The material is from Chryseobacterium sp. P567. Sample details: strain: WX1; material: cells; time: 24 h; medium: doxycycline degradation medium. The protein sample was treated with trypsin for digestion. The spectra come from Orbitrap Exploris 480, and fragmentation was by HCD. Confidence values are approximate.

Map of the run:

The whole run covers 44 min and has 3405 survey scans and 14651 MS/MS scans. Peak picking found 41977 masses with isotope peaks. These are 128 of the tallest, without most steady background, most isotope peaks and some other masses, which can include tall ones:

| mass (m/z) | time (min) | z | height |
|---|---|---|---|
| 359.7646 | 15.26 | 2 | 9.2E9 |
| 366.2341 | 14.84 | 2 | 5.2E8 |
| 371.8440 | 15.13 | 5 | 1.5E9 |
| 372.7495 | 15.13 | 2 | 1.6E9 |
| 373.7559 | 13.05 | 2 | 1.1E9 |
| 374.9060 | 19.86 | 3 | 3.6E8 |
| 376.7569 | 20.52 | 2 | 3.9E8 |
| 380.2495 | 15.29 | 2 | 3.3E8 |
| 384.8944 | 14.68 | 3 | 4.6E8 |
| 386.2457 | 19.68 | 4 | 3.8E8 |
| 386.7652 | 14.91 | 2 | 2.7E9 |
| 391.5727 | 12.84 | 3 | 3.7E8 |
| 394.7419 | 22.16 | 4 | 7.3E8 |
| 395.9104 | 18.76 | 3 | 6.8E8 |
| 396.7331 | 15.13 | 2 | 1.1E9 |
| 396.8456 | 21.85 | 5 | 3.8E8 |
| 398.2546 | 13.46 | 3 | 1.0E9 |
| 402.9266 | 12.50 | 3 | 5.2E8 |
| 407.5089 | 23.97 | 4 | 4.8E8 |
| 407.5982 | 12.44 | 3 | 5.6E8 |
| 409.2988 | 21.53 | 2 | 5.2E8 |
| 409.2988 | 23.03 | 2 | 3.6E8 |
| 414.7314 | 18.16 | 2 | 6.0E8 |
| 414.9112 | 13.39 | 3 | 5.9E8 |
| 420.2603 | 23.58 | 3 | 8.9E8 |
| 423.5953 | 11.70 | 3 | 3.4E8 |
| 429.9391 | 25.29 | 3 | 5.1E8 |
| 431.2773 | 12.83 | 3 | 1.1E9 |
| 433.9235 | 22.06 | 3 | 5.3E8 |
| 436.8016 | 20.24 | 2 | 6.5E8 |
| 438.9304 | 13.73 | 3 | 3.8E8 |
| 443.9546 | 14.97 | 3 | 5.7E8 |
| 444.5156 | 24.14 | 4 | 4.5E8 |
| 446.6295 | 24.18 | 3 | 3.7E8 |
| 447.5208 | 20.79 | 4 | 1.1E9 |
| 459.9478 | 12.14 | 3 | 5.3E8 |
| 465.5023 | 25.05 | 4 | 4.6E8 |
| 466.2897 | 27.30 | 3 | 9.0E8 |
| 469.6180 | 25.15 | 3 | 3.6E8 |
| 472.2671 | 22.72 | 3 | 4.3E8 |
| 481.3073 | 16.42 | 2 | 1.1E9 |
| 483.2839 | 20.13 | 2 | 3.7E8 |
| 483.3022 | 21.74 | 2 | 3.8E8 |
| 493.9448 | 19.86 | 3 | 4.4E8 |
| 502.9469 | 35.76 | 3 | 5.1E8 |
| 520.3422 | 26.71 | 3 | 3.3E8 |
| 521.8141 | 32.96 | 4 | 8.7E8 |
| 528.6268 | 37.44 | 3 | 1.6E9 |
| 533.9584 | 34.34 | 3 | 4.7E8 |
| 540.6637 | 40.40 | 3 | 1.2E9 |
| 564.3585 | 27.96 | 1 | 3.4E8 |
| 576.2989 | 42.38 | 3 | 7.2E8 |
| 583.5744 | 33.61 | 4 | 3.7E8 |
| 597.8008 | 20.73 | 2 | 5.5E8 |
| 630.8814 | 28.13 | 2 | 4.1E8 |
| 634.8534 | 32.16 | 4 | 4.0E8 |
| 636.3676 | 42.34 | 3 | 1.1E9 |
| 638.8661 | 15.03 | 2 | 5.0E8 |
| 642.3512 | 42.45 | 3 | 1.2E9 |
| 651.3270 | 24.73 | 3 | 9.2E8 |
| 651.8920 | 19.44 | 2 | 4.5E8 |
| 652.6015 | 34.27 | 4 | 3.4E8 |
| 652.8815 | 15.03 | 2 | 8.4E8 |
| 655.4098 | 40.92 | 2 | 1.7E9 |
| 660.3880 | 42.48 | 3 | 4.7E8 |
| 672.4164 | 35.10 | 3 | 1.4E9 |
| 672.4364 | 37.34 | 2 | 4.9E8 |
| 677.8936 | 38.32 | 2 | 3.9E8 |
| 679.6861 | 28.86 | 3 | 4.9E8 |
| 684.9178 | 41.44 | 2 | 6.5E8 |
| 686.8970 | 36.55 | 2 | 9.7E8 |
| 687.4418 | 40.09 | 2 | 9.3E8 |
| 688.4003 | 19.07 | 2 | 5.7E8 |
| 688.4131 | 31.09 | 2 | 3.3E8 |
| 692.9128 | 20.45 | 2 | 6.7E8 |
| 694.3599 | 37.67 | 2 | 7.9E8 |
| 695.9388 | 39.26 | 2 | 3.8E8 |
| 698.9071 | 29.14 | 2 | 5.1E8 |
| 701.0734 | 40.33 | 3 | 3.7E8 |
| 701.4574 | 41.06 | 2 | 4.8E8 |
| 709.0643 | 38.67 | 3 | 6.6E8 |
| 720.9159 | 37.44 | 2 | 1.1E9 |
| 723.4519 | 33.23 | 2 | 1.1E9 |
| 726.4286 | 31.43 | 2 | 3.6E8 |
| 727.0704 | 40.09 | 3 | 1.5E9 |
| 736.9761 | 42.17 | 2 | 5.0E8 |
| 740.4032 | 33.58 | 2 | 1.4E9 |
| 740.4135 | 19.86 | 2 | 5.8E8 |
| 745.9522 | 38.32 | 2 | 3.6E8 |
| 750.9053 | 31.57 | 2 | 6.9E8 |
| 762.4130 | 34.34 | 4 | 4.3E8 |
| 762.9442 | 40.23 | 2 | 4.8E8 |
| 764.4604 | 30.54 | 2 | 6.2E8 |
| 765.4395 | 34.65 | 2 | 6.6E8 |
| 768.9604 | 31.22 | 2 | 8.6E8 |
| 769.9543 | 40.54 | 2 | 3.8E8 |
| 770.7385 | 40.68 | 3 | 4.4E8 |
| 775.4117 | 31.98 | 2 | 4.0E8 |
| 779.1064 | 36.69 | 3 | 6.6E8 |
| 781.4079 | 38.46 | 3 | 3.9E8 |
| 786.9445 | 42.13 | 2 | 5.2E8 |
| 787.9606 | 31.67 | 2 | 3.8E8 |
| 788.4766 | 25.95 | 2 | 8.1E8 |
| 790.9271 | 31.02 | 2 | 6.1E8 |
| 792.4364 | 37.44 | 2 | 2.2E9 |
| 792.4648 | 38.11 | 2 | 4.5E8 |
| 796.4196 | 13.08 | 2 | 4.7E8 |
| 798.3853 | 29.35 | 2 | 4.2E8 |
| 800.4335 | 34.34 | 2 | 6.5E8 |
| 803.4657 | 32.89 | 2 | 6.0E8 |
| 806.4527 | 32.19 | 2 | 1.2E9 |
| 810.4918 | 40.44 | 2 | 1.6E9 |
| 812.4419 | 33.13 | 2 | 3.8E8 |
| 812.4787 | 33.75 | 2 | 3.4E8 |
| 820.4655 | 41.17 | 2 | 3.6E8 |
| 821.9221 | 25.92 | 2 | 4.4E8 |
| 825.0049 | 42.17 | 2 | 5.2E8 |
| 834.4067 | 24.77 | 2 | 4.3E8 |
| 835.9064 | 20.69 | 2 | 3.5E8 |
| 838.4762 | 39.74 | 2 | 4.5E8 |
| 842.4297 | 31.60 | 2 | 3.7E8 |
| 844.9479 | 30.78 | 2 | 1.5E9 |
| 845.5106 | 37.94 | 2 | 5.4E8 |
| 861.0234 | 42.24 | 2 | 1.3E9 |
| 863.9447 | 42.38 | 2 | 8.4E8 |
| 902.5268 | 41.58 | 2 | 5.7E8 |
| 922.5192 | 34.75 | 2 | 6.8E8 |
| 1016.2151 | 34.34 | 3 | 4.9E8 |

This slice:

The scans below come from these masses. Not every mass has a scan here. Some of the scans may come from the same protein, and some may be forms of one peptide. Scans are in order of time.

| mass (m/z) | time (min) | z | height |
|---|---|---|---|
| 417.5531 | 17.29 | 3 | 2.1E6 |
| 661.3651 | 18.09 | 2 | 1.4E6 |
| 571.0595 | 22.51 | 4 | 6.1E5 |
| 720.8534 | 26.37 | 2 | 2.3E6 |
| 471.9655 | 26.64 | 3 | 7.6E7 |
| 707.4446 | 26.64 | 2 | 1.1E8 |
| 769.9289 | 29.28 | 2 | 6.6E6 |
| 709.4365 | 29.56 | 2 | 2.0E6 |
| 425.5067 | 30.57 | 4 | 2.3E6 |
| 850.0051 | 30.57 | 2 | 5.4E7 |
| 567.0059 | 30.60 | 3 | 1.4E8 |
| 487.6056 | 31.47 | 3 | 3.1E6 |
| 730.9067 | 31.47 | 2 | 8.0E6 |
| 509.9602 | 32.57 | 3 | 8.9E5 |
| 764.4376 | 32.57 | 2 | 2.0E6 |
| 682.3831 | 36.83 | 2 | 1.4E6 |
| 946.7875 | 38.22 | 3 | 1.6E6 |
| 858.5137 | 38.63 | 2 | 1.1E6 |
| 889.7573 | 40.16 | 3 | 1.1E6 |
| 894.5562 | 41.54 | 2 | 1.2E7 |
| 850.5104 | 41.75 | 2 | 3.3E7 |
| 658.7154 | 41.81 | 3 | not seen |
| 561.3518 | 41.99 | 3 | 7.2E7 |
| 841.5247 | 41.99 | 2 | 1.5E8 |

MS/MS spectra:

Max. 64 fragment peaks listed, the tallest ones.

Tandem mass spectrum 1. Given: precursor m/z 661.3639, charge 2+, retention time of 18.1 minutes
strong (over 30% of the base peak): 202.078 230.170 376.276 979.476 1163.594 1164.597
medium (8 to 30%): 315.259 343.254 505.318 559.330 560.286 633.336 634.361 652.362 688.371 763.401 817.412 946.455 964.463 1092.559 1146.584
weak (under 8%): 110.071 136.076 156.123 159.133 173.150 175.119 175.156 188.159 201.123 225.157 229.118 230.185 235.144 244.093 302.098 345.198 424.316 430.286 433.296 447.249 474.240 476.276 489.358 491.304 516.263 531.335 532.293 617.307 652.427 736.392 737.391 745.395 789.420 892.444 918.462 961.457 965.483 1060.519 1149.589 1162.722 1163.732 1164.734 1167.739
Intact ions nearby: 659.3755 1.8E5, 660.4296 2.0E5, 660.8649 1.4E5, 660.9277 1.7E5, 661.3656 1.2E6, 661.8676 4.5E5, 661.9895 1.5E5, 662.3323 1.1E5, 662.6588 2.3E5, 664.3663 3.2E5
Fragment ions:
376.276 → y1
505.318 → y2
634.361 → y3
763.401 → y4
892.444 → y5
979.476 → y6
343.254 → b1
430.286 → b2
559.330 → b3
688.371 → b4
817.412 → b5
946.455 → b6
745.395 → y4-H2O
315.259 → a1
531.335 → a3
789.420 → a5
918.462 → a6
652.362 → prec-H2O++
230.170 → whole tag
Sequences that fit:
- (tmt)-ISEEEEK(tmt) - firm

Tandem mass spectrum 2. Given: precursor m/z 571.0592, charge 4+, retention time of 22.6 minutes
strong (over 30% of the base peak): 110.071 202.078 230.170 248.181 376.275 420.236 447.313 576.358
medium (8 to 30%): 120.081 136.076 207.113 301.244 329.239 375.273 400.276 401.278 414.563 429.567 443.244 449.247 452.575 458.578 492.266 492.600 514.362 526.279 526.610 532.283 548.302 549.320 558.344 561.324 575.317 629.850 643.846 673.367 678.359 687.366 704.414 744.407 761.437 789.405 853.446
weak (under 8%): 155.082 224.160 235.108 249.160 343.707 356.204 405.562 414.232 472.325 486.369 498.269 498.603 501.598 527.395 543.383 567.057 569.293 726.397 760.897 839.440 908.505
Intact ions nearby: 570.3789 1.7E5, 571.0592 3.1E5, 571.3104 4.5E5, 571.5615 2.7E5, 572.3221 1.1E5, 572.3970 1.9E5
Fragment ions:
376.275 → y1
447.313 → y2
224.160 → y2++
576.358 → y3
704.414 → y4
761.437 → y5
908.505 → y6
498.269 → y7++
558.344 → y3-H2O
343.707 → y4-H2O++
744.407 → y5-NH3
110.071 → imm H
120.081 → imm F
230.170 → whole tag
Sequences that fit:
- (tmt)-INFGNPSSTHSFGQEAK(tmt) selected as M+2 - fair
- (tmt)-INFGN(deam)PSSTHSFGQEAK(tmt) selected as M+1 - speculative

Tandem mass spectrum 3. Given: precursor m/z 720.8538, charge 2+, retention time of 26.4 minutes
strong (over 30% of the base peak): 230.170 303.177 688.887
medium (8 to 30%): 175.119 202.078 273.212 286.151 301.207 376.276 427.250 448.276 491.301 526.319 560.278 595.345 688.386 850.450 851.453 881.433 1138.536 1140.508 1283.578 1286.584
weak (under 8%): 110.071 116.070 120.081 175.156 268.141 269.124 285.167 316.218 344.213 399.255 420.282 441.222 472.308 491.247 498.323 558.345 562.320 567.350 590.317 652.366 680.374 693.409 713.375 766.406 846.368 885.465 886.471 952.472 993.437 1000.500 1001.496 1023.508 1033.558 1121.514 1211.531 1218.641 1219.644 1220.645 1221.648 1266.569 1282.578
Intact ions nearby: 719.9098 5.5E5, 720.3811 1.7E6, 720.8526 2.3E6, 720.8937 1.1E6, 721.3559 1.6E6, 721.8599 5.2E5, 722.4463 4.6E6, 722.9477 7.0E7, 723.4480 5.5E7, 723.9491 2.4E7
Fragment ions:
175.119 → y1
303.177 → y2
560.278 → y5
846.368 → y8
993.437 → y9
1140.508 → y10
301.207 → b1
448.276 → b2
595.345 → b3
652.366 → b4
766.406 → b5
881.433 → b6
952.472 → b7
1023.508 → b8
1138.536 → b9
285.167 → y2-H2O
286.151 → y2-NH3
1121.514 → b9-NH3
273.212 → a1
420.282 → a2
567.350 → a3
120.081 → imm F
230.170 → whole tag
Sequences that fit:
- (tmt)-AFFGNDAADQR - firm

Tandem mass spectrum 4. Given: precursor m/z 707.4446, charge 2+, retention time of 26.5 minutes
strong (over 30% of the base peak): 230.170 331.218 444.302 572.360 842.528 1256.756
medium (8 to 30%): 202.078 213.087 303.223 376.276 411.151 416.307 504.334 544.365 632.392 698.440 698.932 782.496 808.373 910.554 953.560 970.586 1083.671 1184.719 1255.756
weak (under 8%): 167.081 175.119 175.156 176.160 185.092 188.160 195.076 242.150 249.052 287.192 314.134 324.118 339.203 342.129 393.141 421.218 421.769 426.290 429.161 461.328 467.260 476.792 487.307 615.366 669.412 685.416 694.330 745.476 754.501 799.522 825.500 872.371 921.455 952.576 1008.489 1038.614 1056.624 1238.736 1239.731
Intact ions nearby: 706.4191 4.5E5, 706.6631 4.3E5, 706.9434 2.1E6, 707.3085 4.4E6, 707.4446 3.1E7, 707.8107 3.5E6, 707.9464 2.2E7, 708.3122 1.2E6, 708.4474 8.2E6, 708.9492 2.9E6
Fragment ions:
376.276 → y1
504.334 → y2
632.392 → y3
745.476 → y4
842.528 → y5
421.769 → y5++
970.586 → y6
1083.671 → y7
331.218 → b1
444.302 → b2
572.360 → b3
669.412 → b4
782.496 → b5
910.554 → b6
1038.614 → b7
487.307 → y2-NH3
615.366 → y3-NH3
825.500 → y5-NH3
953.560 → y6-NH3
426.290 → b2-H2O
303.223 → a1
416.307 → a2
544.365 → a3
754.501 → a5
698.440 → prec-H2O++
698.932 → prec-NH3++
242.150 → int. LQ
339.203 → int. LQP
467.260 → int. QPLQ
230.170 → whole tag
Sequences that fit:
- (tmt)-TLQPLQQK(tmt) - firm

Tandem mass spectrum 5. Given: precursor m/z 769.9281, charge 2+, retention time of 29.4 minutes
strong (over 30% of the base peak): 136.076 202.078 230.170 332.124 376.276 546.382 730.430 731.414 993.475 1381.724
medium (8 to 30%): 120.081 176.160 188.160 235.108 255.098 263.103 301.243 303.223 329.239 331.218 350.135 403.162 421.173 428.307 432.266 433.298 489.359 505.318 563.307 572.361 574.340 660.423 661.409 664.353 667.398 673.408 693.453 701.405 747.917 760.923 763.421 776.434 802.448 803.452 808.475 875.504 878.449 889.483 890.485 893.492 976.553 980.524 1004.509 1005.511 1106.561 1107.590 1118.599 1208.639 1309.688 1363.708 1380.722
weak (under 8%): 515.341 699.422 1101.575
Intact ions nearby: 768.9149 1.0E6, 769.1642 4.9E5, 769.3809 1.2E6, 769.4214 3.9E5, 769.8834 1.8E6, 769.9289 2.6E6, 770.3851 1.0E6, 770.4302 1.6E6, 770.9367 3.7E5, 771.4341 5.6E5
Fragment ions:
376.276 → y1
433.298 → y2
546.382 → y3
661.409 → y4
776.434 → y5
329.239 → b1
428.307 → b2
763.421 → b5
878.449 → b6
993.475 → b7
1106.561 → b8
699.422 → b5-CH4SO
301.243 → a1
760.923 → prec-H2O++
230.170 → whole tag
Sequences that fit:
- (tmt)-VVTSM(ox)DDIGK(tmt) - firm

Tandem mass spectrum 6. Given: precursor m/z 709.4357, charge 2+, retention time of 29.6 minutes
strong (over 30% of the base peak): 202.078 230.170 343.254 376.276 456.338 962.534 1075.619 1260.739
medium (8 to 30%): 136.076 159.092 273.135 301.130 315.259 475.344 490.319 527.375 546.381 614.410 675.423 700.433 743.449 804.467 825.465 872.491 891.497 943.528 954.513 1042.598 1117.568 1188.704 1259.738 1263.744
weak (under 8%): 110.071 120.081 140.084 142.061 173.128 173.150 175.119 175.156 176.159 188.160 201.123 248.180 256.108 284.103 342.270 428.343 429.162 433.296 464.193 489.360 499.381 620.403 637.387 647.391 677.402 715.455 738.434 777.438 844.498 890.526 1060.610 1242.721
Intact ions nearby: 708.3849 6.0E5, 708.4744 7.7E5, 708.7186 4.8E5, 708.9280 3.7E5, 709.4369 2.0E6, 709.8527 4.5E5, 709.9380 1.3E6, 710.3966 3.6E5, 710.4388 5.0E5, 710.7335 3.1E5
Fragment ions:
376.276 → y1
489.360 → y2
546.381 → y3
675.423 → y4
1075.619 → y8
343.254 → b1
743.449 → b5
872.491 → b6
1042.598 → b8
315.259 → a1
715.455 → a5
844.498 → a6
700.433 → prec-H2O++
230.170 → whole tag
Sequences that fit:
- (tmt)-LSAEIEGIK(tmt) - fair
- (tmt)-LSAIEEGIK(tmt) - speculative

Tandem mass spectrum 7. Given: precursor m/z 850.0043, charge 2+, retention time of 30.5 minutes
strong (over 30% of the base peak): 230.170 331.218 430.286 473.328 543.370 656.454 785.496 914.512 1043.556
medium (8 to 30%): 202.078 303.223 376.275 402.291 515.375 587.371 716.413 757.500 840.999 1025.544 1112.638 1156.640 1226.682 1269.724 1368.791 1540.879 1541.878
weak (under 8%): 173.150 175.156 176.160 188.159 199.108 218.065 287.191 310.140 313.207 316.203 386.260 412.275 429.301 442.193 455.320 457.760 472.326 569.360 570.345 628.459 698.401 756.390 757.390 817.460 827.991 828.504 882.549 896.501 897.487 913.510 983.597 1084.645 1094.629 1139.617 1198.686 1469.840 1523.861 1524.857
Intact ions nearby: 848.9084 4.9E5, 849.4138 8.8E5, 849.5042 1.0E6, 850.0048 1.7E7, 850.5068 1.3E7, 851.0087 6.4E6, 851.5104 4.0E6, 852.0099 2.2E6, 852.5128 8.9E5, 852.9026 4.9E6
Fragment ions:
376.275 → y1
473.328 → y2
587.371 → y3
716.413 → y4
817.460 → y5
914.512 → y6
457.760 → y6++
1043.556 → y7
1156.640 → y8
1269.724 → y9
1368.791 → y10
331.218 → b1
430.286 → b2
543.370 → b3
656.454 → b4
785.496 → b5
882.549 → b6
983.597 → b7
1112.638 → b8
1226.682 → b9
455.320 → y2-H2O
569.360 → y3-H2O
570.345 → y3-NH3
698.401 → y4-H2O
896.501 → y6-H2O
897.487 → y6-NH3
1025.544 → y7-H2O
1139.617 → y8-NH3
412.275 → b2-H2O
1094.629 → b8-H2O
303.223 → a1
402.291 → a2
515.375 → a3
628.459 → a4
757.500 → a5
1084.645 → a8
1198.686 → a9
840.999 → prec-H2O++
199.108 → int. PT
442.193 → int. PTEN
230.170 → whole tag
Sequences that fit:
- (tmt)-TVLIEPTENPK(tmt) - firm

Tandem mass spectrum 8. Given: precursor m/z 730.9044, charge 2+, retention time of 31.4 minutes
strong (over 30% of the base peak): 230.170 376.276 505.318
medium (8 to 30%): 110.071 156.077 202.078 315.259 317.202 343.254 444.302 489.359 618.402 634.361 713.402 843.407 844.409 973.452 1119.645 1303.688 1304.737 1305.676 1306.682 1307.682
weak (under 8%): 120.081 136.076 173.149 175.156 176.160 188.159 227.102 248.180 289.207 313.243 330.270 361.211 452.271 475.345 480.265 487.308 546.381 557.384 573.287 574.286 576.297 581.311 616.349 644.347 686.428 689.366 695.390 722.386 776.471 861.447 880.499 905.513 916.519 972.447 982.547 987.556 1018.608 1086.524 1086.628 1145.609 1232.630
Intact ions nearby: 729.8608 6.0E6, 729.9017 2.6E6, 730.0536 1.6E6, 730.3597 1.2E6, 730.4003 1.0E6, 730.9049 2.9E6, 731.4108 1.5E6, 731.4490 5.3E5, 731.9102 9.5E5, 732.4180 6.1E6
Fragment ions:
376.276 → y1
489.359 → y2
618.402 → y3
880.499 → y5
317.202 → b1
480.265 → b2
581.311 → b3
843.407 → b5
972.447 → b6
289.207 → a1
452.271 → a2
722.386 → prec-NH3++
120.081 → imm F
136.076 → imm Y
230.170 → whole tag
Sequences that fit:
- (tmt)-SYTFDEIK(tmt) - firm
Likely also present: (tmt)-ITLETEAVK(tmt) (2+, m/z 731.45): b2 444.302, y2 475.345, y3 546.381, b3 557.384, b4 686.428, y5 776.471, y6 905.513, b6 916.519, b7 987.556, b8 1086.628, y8 1119.645

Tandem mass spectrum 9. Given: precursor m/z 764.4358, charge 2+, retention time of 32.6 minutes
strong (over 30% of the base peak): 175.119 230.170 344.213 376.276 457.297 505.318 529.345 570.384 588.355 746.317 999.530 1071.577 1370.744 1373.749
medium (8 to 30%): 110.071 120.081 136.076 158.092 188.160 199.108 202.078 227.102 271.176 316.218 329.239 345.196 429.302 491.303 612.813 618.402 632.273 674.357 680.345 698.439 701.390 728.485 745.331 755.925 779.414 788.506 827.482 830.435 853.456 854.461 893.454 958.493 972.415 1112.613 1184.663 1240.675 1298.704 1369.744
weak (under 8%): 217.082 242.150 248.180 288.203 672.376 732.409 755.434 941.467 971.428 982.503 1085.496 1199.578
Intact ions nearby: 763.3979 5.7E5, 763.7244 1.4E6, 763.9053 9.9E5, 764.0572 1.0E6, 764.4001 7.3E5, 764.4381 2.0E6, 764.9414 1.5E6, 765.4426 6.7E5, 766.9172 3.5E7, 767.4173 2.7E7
Fragment ions:
175.119 → y1
288.203 → y2
529.345 → y4
701.390 → y6
830.435 → y7
958.493 → y8
1071.577 → y9
1184.663 → y10
344.213 → b1
457.297 → b2
570.384 → b3
698.439 → b4
827.482 → b5
999.530 → b7
1112.613 → b8
1240.675 → b9
158.092 → y1-NH3
271.176 → y2-NH3
941.467 → y8-NH3
982.503 → b7-NH3
316.218 → a1
429.302 → a2
755.434 → prec-H2O++
755.925 → prec-NH3++
242.150 → int. LQ
230.170 → whole tag
Sequences that fit:
- (tmt)-NILQEGDIQIR - firm

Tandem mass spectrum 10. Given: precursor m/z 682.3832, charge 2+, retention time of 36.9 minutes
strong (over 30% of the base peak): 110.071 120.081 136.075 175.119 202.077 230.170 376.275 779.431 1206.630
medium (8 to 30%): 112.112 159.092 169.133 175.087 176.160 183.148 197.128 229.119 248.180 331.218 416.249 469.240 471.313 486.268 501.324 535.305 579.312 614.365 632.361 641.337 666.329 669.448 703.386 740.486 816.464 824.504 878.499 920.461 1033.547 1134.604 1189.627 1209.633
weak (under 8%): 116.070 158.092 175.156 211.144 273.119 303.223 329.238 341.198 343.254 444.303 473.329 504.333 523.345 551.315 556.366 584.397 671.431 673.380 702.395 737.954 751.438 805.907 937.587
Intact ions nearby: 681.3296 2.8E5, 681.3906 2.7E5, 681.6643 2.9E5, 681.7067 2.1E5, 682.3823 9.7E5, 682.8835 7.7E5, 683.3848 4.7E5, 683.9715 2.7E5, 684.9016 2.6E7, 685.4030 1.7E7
Fragment ions:
175.119 → y1
486.268 → y4
920.461 → y8
1033.547 → y9
331.218 → b1
444.303 → b2
501.324 → b3
632.361 → b4
779.431 → b5
878.499 → b6
1189.627 → b9
158.092 → y1-NH3
273.119 → y2-NH3
469.240 → y4-NH3
303.223 → a1
473.329 → a3
751.438 → a5
673.380 → prec-H2O++
120.081 → imm F
230.170 → whole tag
Sequences that fit:
- (tmt)-TLGMFVPVDR - firm

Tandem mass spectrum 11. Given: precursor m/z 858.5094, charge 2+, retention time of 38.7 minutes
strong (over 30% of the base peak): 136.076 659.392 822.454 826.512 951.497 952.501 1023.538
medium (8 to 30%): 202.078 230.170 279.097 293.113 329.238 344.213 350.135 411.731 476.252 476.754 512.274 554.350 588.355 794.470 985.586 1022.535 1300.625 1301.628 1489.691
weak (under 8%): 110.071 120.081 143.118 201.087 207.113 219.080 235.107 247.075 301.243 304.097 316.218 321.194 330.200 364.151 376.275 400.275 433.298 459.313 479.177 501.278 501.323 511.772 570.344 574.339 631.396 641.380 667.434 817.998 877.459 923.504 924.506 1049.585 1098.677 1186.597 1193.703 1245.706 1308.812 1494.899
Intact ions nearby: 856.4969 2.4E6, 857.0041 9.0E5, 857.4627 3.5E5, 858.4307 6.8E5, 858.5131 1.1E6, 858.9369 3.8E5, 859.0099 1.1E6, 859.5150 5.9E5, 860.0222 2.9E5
Fragment ions:
376.275 → y1
1049.585 → y7
344.213 → b1
554.350 → b3
667.434 → b4
1193.703 → b9
459.313 → y2-CH4SO
574.339 → y3-CH4SO
985.586 → y7-CH4SO
1098.677 → y8-CH4SO
1308.812 → y10-CH4SO
316.218 → a1
826.512 → prec-CH4SO++
230.170 → whole tag
Sequences that fit:
- (tmt)-NPLIGLQLDM(ox)K(tmt) - good

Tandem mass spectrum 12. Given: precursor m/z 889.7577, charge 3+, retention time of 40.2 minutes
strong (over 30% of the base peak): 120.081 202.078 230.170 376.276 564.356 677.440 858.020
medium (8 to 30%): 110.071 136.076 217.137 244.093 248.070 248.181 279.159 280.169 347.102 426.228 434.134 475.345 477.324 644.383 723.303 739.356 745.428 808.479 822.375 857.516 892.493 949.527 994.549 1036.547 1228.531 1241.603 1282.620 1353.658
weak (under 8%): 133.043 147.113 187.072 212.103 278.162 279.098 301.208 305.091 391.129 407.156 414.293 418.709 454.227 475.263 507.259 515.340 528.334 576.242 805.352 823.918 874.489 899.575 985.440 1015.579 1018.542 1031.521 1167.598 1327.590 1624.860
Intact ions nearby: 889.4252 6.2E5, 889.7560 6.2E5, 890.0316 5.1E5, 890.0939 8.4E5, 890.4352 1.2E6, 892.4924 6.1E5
Fragment ions:
376.276 → y1
477.324 → y2
564.356 → y3
677.440 → y4
808.479 → y5
994.549 → y7
1241.603 → y9
576.242 → b5
723.303 → b6
822.375 → b7
985.440 → b8
1228.531 → b10
1327.590 → b11
805.352 → b7-NH3
305.091 → int. SC(cam)G
347.102 → int. C(cam)GE
407.156 → int. YDQ
434.134 → int. SC(cam)GE
120.081 → imm F
133.043 → imm C(cam)
136.076 → imm Y
230.170 → whole tag
Sequences that fit:
- SPNYNFVYDQVVSC(cam)GEMISTK(tmt) - firm

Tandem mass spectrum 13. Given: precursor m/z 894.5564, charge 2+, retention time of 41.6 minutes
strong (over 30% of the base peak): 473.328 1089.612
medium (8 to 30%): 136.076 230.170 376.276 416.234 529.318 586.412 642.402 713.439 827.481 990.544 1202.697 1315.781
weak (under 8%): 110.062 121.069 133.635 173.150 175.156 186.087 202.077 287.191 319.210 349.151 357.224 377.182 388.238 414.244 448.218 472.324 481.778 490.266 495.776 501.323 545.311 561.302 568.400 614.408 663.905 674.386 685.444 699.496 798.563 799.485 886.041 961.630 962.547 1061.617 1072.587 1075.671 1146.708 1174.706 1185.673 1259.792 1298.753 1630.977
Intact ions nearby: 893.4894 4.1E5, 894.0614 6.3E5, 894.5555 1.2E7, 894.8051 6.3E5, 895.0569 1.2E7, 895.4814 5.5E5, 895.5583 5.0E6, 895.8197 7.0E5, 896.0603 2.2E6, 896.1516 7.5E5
Fragment ions:
376.276 → y1
473.328 → y2
586.412 → y3
699.496 → y4
798.563 → y5
961.630 → y6
1075.671 → y7
1146.708 → y8
1259.792 → y9
287.191 → b1
416.234 → b2
529.318 → b3
642.402 → b4
713.439 → b5
827.481 → b6
990.544 → b7
1089.612 → b8
1202.697 → b9
1315.781 → b10
568.400 → y3-H2O
1072.587 → b8-NH3
1185.673 → b9-NH3
1298.753 → b10-NH3
388.238 → a2
501.323 → a3
614.408 → a4
685.444 → a5
799.485 → a6
962.547 → a7
1061.617 → a8
1174.706 → a9
886.041 → prec-NH3++
186.087 → int. AN
349.151 → int. ANY
377.182 → int. NYV
448.218 → int. ANYV
490.266 → int. NYVI
136.076 → imm Y
230.170 → whole tag
Sequences that fit:
- (tmt)-GEILANYVIIPK(tmt) - firm

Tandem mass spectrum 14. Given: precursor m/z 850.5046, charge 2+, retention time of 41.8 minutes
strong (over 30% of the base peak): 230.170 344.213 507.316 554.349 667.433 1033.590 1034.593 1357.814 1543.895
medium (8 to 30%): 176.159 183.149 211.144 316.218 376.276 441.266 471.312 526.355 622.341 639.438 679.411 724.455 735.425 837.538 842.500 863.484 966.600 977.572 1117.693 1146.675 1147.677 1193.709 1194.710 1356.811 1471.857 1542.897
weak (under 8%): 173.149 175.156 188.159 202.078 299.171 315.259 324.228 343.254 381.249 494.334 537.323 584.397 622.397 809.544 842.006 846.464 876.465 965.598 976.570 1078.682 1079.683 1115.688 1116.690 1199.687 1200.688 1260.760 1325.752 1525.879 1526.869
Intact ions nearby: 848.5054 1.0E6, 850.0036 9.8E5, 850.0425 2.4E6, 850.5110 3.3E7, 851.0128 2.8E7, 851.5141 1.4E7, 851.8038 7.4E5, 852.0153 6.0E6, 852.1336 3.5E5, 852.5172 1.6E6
Relative to scan 11, this peptide measures about 16.01 Da lighter. Shared peaks include scan 11's b1, b3, b4, b9 and y1. Shifted by that mass: scan 11's y7 to 1033.590.
Fragment ions:
376.276 → y1
507.316 → y2
622.341 → y3
735.425 → y4
863.484 → y5
976.570 → y6
1033.590 → y7
1146.675 → y8
1356.811 → y10
344.213 → b1
441.266 → b2
554.349 → b3
667.433 → b4
724.455 → b5
837.538 → b6
965.598 → b7
1078.682 → b8
1193.709 → b9
846.464 → y5-NH3
537.323 → b3-NH3
316.218 → a1
526.355 → a3
639.438 → a4
809.544 → a6
842.006 → prec-NH3++
183.149 → int. PL-CO
211.144 → int. PL
299.171 → int. GLQ
324.228 → int. PLI
381.249 → int. PLIG
494.334 → int. PLIGL
230.170 → whole tag
977.572 → y6 13C
Sequences that fit:
- (tmt)-NPLIGLQLDMK(tmt) - good

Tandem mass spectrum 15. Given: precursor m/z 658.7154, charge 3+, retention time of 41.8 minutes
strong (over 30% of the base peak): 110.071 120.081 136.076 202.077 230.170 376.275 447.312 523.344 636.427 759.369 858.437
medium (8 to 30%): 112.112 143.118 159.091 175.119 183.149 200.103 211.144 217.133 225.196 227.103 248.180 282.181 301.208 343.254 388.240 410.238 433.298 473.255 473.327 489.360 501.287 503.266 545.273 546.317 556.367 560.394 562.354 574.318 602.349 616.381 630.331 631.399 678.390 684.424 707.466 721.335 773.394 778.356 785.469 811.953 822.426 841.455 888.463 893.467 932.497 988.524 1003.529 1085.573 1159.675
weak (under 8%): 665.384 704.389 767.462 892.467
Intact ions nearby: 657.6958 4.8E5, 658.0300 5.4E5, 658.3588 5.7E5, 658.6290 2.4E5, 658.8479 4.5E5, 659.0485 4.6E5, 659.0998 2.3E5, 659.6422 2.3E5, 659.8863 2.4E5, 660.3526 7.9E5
Fragment ions:
376.275 → y1
523.344 → y2
636.427 → y3
707.466 → y4
501.287 → b3
630.331 → b4
759.369 → b5
858.437 → b6
282.181 → int. PLA
410.238 → int. PLAQ
120.081 → imm F
230.170 → whole tag
Sequences that fit:
- (tmt)-EAAEEVPLAQAIFK(tmt) - firm

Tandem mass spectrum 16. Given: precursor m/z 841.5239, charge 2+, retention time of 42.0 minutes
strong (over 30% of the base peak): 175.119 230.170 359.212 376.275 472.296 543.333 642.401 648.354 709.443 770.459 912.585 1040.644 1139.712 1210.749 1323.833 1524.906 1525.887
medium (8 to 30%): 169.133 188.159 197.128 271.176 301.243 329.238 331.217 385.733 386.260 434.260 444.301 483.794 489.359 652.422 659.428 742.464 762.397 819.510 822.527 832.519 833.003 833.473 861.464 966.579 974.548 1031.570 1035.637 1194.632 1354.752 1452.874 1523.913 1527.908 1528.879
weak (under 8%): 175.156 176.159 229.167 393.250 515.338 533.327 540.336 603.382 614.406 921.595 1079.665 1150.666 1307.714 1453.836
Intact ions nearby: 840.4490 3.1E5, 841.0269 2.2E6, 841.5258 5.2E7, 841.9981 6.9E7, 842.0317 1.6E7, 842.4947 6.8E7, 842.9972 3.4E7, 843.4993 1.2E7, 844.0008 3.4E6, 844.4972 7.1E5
Fragment ions:
175.119 → y1
603.382 → y5
912.585 → y8
1040.644 → y9
1139.712 → y10
1210.749 → y11
1323.833 → y12
359.212 → b1
472.296 → b2
543.333 → b3
642.401 → b4
770.459 → b5
966.579 → b7
1079.665 → b8
271.176 → y2-NH3
331.217 → a1
444.301 → a2
515.338 → a3
614.406 → a4
742.464 → a5
832.519 → prec-H2O++
833.003 → prec-NH3++
169.133 → int. PV-CO
197.128 → int. PV
230.170 → whole tag
Sequences that fit:
- (tmt)-EIAVQPVITTILR - firm

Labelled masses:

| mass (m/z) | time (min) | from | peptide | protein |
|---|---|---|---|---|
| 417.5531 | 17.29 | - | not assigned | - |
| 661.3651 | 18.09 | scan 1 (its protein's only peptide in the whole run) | (tmt)-ISEEEEK(tmt) | HD domain-containing protein (A0A411DJJ5) (rests on one peptide) |
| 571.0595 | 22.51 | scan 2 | (tmt)-INFGNPSSTHSFGQEAK(tmt) selected as M+2 (uncertain) | a variant or close relative of cysteine desulfurase (A0A411DQU7), if the peptide is right |
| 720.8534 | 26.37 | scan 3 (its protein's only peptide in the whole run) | (tmt)-AFFGNDAADQR | Cell surface protein (A0A411DNN1) (rests on one peptide) |
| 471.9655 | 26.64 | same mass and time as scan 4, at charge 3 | (tmt)-TLQPLQQK(tmt) | Aspartokinase (A0A1Z3W3C3) |
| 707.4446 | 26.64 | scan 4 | (tmt)-TLQPLQQK(tmt) | Aspartokinase (A0A1Z3W3C3) |
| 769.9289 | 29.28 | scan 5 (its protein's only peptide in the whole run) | (tmt)-VVTSM(ox)DDIGK(tmt) | Metallo-peptidase family M12B Reprolysin-like (A0ABN7CAW0) (rests on one peptide) |
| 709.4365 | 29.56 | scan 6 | (tmt)-LSAEIEGIK(tmt) (uncertain) | cysteine desulfurase (A0A411DQU7) (or a close relative), if the peptide is right |
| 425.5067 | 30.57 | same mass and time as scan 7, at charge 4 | (tmt)-TVLIEPTENPK(tmt) | NifU family protein (A0A411DK67) |
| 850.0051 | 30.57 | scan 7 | (tmt)-TVLIEPTENPK(tmt) | NifU family protein (A0A411DK67) |
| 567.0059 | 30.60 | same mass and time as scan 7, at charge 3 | (tmt)-TVLIEPTENPK(tmt) | NifU family protein (A0A411DK67) |
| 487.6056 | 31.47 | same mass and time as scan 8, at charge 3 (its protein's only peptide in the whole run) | (tmt)-SYTFDEIK(tmt) | Regulatory protein RecX (A0A411DJR8) (rests on one peptide) |
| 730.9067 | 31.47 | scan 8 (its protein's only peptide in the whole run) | (tmt)-SYTFDEIK(tmt) | Regulatory protein RecX (A0A411DJR8) (rests on one peptide) |
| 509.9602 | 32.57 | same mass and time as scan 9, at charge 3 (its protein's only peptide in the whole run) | (tmt)-NILQEGDIQIR | Magnesium chelatase (A0A411DKW5) (rests on one peptide) |
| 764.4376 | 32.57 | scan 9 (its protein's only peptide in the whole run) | (tmt)-NILQEGDIQIR | Magnesium chelatase (A0A411DKW5) (rests on one peptide) |
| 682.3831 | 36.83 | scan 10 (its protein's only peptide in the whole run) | (tmt)-TLGMFVPVDR | Uncharacterized protein (A0A411DL69) (rests on one peptide) |
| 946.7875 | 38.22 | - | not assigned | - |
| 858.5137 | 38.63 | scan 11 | (tmt)-NPLIGLQLDM(ox)K(tmt) | cysteine desulfurase (A0A411DQU7) |
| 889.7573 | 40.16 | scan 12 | SPNYNFVYDQVVSC(cam)GEMISTK(tmt) | Aspartokinase (A0A1Z3W3C3) |
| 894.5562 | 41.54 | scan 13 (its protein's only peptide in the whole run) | (tmt)-GEILANYVIIPK(tmt) | Protein BatD (A0A411DIY3) (rests on one peptide) |
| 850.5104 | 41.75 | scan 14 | (tmt)-NPLIGLQLDMK(tmt) | cysteine desulfurase (A0A411DQU7) |
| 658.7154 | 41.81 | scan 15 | (tmt)-EAAEEVPLAQAIFK(tmt) | NifU family protein (A0A411DK67) |
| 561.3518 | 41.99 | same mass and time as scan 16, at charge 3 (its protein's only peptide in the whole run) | (tmt)-EIAVQPVITTILR | Uracil phosphoribosyltransferase (A0A411DK23) (rests on one peptide) |
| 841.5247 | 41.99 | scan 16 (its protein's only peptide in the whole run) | (tmt)-EIAVQPVITTILR | Uracil phosphoribosyltransferase (A0A411DK23) (rests on one peptide) |

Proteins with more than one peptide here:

- Scans 4 and 12: 2 peptides of Aspartokinase (EG352_09355, A0A1Z3W3C3, Chryseobacterium indologenes). These scans cover residues 104-124 and 259-266 of its 412 residues.
- Scans 7 and 15: 2 peptides of NifU family protein (EU348_05985, A0A411DK67, Chryseobacterium indologenes). These scans cover residues 3-13 and 133-146 of its 292 residues.